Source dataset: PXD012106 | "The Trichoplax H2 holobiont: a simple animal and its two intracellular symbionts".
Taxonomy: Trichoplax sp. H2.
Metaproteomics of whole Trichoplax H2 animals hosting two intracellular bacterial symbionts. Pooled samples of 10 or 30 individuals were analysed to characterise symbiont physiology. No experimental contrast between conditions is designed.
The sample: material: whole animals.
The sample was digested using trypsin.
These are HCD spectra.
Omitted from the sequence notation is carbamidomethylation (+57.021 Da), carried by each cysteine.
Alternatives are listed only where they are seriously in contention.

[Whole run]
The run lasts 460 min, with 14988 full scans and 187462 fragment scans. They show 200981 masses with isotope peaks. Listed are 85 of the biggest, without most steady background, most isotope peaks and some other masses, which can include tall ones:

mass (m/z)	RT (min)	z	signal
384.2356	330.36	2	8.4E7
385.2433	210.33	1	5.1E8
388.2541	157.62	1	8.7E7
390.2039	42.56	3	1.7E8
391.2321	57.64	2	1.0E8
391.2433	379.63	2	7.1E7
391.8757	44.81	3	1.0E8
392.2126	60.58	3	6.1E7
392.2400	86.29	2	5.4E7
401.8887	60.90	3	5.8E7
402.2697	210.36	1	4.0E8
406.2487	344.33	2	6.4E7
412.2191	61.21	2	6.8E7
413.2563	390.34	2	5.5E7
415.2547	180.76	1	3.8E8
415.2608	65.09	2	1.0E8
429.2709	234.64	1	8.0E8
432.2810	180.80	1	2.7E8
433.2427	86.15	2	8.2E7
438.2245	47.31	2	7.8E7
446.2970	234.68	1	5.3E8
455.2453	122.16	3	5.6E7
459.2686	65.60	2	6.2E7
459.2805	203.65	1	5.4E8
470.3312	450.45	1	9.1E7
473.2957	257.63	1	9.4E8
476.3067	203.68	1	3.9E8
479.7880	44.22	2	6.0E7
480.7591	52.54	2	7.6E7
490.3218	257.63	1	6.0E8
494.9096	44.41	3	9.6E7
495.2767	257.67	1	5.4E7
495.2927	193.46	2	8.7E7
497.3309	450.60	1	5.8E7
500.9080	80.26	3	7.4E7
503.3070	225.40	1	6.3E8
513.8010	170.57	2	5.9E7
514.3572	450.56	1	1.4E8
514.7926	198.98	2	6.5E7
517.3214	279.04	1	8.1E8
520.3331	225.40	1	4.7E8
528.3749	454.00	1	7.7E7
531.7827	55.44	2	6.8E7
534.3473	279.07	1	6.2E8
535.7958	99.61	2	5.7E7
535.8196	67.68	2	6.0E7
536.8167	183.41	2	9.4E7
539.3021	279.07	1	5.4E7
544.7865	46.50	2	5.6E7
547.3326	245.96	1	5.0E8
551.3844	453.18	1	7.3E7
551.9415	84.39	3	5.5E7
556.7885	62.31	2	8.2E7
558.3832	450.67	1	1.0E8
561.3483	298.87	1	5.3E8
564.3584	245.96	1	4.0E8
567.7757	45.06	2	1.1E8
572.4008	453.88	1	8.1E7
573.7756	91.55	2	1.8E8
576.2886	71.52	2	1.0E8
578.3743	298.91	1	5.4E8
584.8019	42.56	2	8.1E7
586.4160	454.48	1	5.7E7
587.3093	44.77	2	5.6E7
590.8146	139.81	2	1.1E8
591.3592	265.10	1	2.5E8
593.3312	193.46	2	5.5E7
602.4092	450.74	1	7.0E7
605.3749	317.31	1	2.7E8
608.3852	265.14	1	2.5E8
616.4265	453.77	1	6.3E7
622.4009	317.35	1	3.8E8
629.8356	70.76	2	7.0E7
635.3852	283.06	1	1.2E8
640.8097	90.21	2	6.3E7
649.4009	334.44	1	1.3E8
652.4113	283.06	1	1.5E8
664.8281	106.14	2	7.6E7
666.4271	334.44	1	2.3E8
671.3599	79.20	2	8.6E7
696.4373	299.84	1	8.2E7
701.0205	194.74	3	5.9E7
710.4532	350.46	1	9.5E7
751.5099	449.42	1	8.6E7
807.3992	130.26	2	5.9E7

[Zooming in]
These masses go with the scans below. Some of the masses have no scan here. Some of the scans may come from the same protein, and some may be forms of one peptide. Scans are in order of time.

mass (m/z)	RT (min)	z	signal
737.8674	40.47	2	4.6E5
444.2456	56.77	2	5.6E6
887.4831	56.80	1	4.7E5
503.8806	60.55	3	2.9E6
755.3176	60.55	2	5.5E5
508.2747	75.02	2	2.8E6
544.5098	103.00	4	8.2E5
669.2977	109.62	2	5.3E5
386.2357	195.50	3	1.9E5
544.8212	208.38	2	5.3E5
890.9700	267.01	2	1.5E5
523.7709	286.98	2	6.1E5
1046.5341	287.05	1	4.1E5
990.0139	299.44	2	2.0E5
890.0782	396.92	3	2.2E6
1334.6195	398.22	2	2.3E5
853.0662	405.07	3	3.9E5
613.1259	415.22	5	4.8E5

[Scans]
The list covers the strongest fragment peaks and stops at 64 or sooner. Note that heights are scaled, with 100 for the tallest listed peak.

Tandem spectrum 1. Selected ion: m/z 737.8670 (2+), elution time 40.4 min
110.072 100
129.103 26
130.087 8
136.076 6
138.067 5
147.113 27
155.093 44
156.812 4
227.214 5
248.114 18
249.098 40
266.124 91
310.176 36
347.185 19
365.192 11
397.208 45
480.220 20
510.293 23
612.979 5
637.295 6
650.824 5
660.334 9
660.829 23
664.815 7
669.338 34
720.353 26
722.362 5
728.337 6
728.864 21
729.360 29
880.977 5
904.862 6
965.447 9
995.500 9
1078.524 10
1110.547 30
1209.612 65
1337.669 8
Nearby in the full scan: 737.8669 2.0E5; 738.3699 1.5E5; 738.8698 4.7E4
What it could be:
  HQFTASDNVSIQK (favoured)
Peaks accounted for: 110.072 immonium H, 129.103 y1-18, 130.087 y1-17, 147.113 y1, 248.114 b2-18, 249.098 b2-17, 266.124 b2, 660.334 y12-18^2, 660.829 y12-17^2, 664.815 b12^2, 669.338 y12^2, 728.864 parent-18^2, 729.360 parent-17^2, 1209.612 y11, 1337.669 y12

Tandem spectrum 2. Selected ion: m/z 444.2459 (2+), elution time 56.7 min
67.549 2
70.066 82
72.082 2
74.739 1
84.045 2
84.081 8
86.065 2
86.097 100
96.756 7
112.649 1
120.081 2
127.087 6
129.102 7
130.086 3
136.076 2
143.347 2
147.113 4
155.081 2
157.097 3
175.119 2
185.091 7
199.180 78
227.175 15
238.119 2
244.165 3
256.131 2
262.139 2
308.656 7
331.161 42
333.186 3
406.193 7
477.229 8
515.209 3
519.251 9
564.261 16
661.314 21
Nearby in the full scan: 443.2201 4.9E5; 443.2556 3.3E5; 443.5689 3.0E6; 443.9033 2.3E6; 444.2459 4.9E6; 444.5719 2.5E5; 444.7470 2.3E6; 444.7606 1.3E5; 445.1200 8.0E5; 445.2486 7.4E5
What it could be:
  LIPSAGSDK (secure)
Peaks accounted for: 70.066 immonium P, 84.081 immonium K-17, 86.097 immonium L/I, 129.102 y1-18, 130.086 y1-17, 147.113 y1, 157.097 int(PS-28), 185.091 int(PS), 199.180 a2, 227.175 b2, 238.119 int(PSA-18), 256.131 int(PSA), 262.139 y2, 331.161 y7^2, 406.193 y4, 477.229 y5, 515.209 int(PSAGSD), 564.261 y6, 661.314 y7

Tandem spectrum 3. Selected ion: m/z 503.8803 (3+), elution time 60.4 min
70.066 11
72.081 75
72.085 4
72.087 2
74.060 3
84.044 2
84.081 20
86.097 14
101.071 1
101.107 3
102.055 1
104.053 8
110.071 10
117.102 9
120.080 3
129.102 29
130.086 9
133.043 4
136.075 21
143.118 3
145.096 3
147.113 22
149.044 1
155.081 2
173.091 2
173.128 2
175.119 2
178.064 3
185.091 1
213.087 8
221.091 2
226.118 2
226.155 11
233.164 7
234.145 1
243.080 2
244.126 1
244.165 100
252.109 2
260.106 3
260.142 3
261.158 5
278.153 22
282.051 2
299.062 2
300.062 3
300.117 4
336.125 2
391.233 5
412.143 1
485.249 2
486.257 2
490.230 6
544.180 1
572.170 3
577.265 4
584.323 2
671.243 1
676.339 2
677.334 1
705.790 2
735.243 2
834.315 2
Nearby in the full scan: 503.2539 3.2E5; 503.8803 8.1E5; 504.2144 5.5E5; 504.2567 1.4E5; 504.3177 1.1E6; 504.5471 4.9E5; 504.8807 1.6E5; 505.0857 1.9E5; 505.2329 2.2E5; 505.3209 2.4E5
What it could be:
  VCCNHYVSPDMK (secure)
Peaks accounted for: 70.066 immonium P, 72.081 immonium V, 74.060 y1^2, 84.081 immonium K-17, 101.107 immonium K, 104.053 immonium M, 110.071 immonium H, 129.102 y1-18, 130.086 y1-17, 133.043 immonium C(cam), 136.075 immonium Y, 147.113 y1, 185.091 int(SP), 213.087 int(PD), 252.109 int(NH), 260.106 b2, 260.142 y2-18, 278.153 y2, 300.117 int(SPD), 336.125 b5^2, 412.143 int(CNH), 490.230 y4, 572.170 int(CCNH), 577.265 y5, 671.243 b5, 676.339 y6, 705.790 y11^2, 834.315 b6

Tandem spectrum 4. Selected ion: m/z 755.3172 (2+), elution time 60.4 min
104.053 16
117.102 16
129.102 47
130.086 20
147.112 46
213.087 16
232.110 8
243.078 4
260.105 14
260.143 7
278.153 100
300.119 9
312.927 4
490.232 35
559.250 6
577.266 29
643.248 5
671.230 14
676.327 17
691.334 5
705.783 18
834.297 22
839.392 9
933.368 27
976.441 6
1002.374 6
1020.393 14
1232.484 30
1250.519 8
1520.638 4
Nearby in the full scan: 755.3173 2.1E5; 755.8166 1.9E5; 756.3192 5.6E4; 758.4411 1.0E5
Same neutral mass as scan 3, at another charge and at about the same time. The peaks in common include that scan's b5, b6, y1, y2, y4, y5, y6 and y11^2.
What it could be:
  VCCNHYVSPDMK (secure)
Peaks accounted for: 104.053 immonium M, 129.102 y1-18, 130.086 y1-17, 147.112 y1, 213.087 int(PD), 232.110 a2, 260.105 b2, 260.143 y2-18, 278.153 y2, 300.119 int(SPD), 490.232 y4, 559.250 y5-18, 577.266 y5, 671.230 b5, 676.327 y6, 705.783 y11^2, 834.297 b6, 839.392 y7, 933.368 b7, 976.441 y8, 1002.374 b8-18, 1020.393 b8, 1232.484 b10, 1250.519 y10

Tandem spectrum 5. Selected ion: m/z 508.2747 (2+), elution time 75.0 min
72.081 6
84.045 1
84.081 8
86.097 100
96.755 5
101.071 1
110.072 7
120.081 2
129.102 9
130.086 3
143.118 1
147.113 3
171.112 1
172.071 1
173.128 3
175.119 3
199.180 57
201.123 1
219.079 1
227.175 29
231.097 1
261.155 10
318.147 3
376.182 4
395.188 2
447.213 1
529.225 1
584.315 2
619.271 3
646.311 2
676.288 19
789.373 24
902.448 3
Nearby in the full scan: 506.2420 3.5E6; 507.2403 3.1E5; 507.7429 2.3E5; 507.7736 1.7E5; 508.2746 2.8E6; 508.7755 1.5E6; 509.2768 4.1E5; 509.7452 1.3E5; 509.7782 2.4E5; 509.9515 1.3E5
What it could be:
  ILIGNEDNK (secure)
Peaks accounted for: 84.045 immonium E-18, 84.081 immonium K-17, 86.097 immonium L/I, 129.102 y1-18, 130.086 y1-17, 143.118 int(IG-28), 147.113 y1, 171.112 int(IG), 172.071 int(GN), 199.180 a2, 227.175 b2, 261.155 y2, 376.182 y3, 395.188 y7^2, 619.271 y5, 676.288 y6, 789.373 y7, 902.448 y8

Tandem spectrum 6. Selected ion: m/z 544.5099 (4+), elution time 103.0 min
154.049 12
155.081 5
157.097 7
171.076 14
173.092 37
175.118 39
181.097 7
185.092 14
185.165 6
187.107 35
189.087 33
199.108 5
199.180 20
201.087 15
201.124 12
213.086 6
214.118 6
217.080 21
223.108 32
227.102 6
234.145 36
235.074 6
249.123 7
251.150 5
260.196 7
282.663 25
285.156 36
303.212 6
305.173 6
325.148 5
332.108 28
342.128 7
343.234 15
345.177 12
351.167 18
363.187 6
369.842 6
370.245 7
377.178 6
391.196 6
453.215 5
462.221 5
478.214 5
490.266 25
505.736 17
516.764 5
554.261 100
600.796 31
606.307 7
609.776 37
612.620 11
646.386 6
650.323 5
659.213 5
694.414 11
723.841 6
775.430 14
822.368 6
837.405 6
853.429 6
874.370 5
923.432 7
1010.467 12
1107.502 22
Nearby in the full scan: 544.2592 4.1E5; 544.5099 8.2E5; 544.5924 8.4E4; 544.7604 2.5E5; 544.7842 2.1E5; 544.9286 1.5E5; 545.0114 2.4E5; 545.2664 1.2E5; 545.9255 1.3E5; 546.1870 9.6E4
What it could be:
  FKDVFETAEPSTSEKDESK at M+1 (secure)
Peaks accounted for: 173.092 y3-18^2, 234.145 y2, 332.108 int(DES), 345.177 y3-18, 363.187 y3, 369.842 y10^3, 391.196 b3, 453.215 y8-18^2, 462.221 y8^2, 478.214 y4, 490.266 b4, 505.736 y9^2, 554.261 y10^2, 606.307 y5, 609.776 y11-18^2, 923.432 y8, 1010.467 y9, 1107.502 y10

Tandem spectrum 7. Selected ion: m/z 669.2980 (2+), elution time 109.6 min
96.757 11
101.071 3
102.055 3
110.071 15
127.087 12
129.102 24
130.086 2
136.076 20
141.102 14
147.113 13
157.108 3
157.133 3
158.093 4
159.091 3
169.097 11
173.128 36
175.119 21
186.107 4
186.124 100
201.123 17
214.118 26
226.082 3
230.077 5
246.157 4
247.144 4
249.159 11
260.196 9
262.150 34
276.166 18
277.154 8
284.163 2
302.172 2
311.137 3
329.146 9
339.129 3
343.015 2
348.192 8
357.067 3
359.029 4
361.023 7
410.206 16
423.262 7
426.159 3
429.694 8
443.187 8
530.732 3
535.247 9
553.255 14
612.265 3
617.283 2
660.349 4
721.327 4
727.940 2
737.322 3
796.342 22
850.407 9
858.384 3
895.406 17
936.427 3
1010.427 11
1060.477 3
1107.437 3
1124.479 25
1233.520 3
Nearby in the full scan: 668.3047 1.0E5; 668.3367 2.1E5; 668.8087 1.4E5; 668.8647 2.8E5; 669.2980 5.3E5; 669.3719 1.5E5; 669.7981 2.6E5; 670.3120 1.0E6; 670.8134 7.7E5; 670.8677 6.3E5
What it could be:
  NVNDVQDCFAR (secure)
Peaks accounted for: 101.071 immonium Q, 157.108 y1-18, 158.093 y1-17, 175.119 y1, 186.124 a2, 214.118 b2, 246.157 y2, 311.137 b3-17, 329.146 int(VND), 426.159 b4-17, 443.187 b4, 535.247 y4-18, 553.255 y4, 796.342 y6, 895.406 y7, 1010.427 y8, 1124.479 y9

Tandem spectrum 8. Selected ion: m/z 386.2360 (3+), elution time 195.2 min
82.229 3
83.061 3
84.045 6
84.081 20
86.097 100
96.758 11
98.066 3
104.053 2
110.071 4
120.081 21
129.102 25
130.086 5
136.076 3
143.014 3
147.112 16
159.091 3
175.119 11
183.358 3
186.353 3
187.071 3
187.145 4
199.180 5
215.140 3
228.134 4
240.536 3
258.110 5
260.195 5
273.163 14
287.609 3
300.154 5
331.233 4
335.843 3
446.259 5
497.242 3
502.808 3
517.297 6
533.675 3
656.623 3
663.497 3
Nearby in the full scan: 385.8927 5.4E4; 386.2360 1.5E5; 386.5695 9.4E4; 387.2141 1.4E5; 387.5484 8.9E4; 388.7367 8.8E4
What it could be: unknown

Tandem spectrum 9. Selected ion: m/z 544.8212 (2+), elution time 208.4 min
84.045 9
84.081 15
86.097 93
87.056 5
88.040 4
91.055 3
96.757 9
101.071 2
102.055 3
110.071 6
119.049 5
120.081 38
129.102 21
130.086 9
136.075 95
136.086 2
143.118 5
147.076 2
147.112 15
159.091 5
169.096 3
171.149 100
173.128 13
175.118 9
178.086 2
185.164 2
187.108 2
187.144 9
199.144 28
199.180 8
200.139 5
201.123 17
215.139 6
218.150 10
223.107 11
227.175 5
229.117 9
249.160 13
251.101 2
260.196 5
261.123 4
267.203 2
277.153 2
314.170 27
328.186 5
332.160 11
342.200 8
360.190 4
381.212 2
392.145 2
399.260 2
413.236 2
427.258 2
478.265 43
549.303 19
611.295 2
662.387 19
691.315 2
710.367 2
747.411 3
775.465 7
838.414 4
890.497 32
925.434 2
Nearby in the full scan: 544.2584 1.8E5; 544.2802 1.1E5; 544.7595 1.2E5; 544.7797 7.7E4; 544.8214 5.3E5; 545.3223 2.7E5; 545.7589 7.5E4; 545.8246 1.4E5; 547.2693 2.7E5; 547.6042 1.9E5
What it could be: none found

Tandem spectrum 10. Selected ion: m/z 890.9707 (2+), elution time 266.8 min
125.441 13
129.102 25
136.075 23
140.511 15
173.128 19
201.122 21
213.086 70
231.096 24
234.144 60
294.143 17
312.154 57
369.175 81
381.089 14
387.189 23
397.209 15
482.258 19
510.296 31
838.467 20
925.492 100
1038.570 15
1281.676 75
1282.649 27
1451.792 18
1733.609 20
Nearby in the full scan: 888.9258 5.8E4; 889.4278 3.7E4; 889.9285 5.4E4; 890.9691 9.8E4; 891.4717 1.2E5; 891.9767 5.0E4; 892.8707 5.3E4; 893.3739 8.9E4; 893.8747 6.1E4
What it could be:
  ETVGLGDAISGTGLLYSK (secure)
Peaks accounted for: 129.102 y1-18, 136.075 immonium Y, 173.128 int(TV-28), 201.122 int(TV), 213.086 b2-18, 231.096 b2, 234.144 y2, 312.154 b3-18, 369.175 b4-18, 387.189 b4, 397.209 y3, 482.258 b5-18, 510.296 y4, 838.467 y8, 925.492 y9, 1038.570 y10, 1281.676 y13, 1451.792 y15

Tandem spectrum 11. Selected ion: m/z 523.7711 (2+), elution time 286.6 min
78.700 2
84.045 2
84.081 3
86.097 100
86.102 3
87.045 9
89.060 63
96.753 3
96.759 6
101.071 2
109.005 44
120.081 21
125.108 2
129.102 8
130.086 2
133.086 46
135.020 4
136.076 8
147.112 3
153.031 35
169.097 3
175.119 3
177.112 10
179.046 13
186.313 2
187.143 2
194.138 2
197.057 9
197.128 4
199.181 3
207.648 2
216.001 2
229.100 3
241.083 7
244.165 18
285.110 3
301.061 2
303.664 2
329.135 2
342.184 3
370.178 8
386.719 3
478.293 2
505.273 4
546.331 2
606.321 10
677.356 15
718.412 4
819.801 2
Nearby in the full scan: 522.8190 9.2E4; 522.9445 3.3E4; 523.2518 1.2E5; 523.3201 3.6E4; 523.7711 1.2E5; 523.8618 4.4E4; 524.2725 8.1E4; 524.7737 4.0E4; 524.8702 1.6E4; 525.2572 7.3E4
What it could be:
  KVYNTMYK (probable)
Peaks accounted for: 84.081 immonium K-17, 129.102 y1-18, 130.086 y1-17, 136.076 immonium Y, 147.112 y1, 303.664 b5^2, 505.273 b4, 606.321 b5

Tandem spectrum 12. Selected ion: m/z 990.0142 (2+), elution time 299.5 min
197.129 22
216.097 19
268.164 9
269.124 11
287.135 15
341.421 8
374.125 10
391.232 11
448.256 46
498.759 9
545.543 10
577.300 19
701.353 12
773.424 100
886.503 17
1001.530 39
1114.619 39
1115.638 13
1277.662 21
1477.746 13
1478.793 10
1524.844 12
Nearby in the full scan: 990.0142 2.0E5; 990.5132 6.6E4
What it could be: none found
Part of the spectrum fits: LTASQAEYLDIPVEGPFK (2+, m/z 989.51): 391.232 y3, 448.256 y4, 577.300 y5, 773.424 y7, 886.503 y8, 1001.530 y9, 1114.619 y10

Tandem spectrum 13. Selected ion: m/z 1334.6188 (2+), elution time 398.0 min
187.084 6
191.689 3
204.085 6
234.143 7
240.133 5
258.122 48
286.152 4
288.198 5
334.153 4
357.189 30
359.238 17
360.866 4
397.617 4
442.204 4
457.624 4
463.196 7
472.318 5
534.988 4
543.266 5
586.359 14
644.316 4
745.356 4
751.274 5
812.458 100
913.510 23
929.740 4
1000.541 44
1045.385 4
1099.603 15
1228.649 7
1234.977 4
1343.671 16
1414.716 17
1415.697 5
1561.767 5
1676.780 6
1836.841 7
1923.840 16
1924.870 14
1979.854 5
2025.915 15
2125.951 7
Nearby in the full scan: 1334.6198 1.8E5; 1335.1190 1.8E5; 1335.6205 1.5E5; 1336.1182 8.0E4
What it could be:
  AWVWTTSCDFADEVSTPENLAIR (secure)
Peaks accounted for: 258.122 b2, 286.152 int(WV), 288.198 y2, 357.189 b3, 359.238 y3, 472.318 y4, 543.266 b4, 586.359 y5, 644.316 b5, 745.356 b6, 812.458 y7, 913.510 y8, 1000.541 y9, 1099.603 y10, 1228.649 y11, 1343.671 y12, 1414.716 y13, 1561.767 y14, 1676.780 y15, 1836.841 y16, 1923.840 y17, 2125.951 y19

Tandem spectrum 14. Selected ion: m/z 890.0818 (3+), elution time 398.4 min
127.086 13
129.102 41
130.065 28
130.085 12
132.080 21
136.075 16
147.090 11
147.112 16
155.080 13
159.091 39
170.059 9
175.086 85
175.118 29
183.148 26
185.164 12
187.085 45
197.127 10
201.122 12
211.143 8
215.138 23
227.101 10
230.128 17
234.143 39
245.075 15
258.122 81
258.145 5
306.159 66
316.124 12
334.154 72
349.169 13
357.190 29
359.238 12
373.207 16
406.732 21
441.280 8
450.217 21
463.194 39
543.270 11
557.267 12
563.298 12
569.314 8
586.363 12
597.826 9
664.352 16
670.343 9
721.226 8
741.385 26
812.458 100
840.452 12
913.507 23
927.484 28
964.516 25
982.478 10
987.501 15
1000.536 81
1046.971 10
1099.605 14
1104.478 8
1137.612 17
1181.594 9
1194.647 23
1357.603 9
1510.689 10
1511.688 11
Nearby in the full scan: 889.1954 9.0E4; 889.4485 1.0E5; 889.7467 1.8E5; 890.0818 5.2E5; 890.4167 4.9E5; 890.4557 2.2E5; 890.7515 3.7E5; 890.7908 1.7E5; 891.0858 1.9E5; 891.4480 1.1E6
The same neutral mass as scan 13, in a different charge state and at about the same time. Shared peaks include that scan's b3, b4, y3, y5, y7, y8, y9 and y10.
What it could be:
  AWVWTTSCDFADEVSTPENLAIR (probable)
Peaks accounted for: 159.091 immonium W, 175.118 y1, 230.128 a2, 258.122 b2, 357.190 b3, 359.238 y3, 406.732 y7^2, 543.270 b4, 586.363 y5, 812.458 y7, 913.507 y8, 1000.536 y9, 1099.605 y10

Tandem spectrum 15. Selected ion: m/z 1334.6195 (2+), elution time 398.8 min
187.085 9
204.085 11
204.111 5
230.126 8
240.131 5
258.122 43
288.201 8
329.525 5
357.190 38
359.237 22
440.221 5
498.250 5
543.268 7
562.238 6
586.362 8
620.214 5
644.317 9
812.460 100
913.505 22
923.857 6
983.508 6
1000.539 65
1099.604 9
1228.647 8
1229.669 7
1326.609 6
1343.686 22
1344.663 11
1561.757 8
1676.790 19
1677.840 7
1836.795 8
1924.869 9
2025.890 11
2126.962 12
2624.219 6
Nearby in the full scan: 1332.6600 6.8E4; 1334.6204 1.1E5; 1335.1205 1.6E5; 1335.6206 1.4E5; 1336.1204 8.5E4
The same neutral mass as scan 14, at another charge and at about the same time. The peaks in common include scan 14's b3, b4, y3, y5, y7, y8, y9 and y10.
What it could be:
  AWVWTTSCDFADEVSTPENLAIR (secure)
Peaks accounted for: 230.126 a2, 258.122 b2, 288.201 y2, 357.190 b3, 359.237 y3, 543.268 b4, 586.362 y5, 644.317 b5, 812.460 y7, 913.505 y8, 983.508 y9-17, 1000.539 y9, 1099.604 y10, 1228.647 y11, 1343.686 y12, 1676.790 y15

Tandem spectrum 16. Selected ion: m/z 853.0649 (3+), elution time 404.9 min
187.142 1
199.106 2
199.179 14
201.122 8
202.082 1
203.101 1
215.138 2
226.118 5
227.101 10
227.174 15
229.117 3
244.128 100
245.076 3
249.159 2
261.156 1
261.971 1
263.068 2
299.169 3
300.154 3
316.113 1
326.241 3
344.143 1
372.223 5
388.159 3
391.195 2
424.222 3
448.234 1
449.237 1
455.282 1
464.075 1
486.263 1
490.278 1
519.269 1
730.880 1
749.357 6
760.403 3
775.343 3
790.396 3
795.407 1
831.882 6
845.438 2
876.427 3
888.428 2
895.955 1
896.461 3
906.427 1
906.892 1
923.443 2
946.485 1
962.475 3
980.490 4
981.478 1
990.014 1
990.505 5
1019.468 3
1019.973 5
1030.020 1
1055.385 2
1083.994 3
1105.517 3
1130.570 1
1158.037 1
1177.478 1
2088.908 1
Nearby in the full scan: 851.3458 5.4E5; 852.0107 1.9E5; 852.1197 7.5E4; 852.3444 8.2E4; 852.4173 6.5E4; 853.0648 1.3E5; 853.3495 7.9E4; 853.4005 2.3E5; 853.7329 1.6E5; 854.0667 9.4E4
What it could be:
  TTM(ox)DNSTTTQYSSLLHQLAAMAR (probable)
Peaks accounted for: 203.101 b2, 448.234 y4, 449.237 y8^2, 519.269 y5, 730.880 y13^2, 760.403 y7, 845.438 y15^2, 895.955 y16^2, 896.461 y16^2+i, 946.485 y17^2, 981.478 y18-17^2, 990.014 y18^2, 1019.973 b18^2

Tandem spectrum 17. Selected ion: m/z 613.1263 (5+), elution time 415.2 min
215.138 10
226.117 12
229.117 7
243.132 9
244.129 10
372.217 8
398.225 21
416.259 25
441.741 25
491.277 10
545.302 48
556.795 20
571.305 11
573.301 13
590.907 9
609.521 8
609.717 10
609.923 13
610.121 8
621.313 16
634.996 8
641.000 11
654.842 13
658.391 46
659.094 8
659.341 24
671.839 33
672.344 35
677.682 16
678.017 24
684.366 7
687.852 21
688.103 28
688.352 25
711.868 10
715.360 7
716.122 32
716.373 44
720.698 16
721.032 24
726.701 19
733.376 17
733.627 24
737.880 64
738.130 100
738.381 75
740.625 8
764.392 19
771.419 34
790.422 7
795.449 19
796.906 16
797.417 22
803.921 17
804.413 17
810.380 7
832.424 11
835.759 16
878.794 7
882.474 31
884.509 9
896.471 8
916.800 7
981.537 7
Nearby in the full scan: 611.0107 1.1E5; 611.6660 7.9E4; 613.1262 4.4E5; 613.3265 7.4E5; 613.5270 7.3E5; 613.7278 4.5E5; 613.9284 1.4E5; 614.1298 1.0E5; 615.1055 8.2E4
What it could be: no peptide assigned

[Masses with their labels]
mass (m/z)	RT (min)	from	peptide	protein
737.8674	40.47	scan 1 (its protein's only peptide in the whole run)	HQFTASDNVSIQK (uncertain)	Uncharacterized protein (B3RSV8), if the peptide is right (rests on one peptide)
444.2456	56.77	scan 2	LIPSAGSDK	RanBD1 domain-containing protein (B3RJL7)
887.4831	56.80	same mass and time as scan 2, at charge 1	LIPSAGSDK	RanBD1 domain-containing protein (B3RJL7)
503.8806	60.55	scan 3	VCCNHYVSPDMK	RanBD1 domain-containing protein (B3RJL7)
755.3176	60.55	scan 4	VCCNHYVSPDMK	RanBD1 domain-containing protein (B3RJL7)
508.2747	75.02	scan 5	ILIGNEDNK	RanBD1 domain-containing protein (B3RJL7)
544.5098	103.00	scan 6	FKDVFETAEPSTSEKDESK at M+1	RanBD1 domain-containing protein (B3RJL7)
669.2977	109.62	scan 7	NVNDVQDCFAR	ADP-dependent glucokinase (B3RRD0)
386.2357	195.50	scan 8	no label	-
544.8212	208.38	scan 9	no label	-
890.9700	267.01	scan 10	ETVGLGDAISGTGLLYSK	ADP-dependent glucokinase (B3RRD0)
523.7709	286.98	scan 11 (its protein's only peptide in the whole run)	KVYNTMYK	Origin recognition complex subunit 6 (B3S7E8) (rests on one peptide)
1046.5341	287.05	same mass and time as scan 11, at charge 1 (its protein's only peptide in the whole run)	KVYNTMYK	Origin recognition complex subunit 6 (B3S7E8) (rests on one peptide)
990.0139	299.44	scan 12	no label	-
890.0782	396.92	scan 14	AWVWTTSCDFADEVSTPENLAIR	RanBD1 domain-containing protein (B3RJL7)
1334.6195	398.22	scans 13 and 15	AWVWTTSCDFADEVSTPENLAIR	RanBD1 domain-containing protein (B3RJL7)
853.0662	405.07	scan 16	TTM(ox)DNSTTTQYSSLLHQLAAMAR	Roadblock/LAMTOR2 domain-containing protein (B3RVU8)
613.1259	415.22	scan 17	no label	-

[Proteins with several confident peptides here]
- Scans 2, 3, 4, 5, 6, 13, 14 and 15: 5 peptides of RanBD1 domain-containing protein (TRIADDRAFT_6846, B3RJL7, Trichoplax adhaerens). These scans cover residues 54-62, 75-118 and 128-146 of its 164 residues.
- Scans 7 and 10: 2 peptides of ADP-dependent glucokinase (TRIADDRAFT_54192, B3RRD0, Trichoplax adhaerens). These scans cover residues 86-96 and 448-465 of its 471 residues.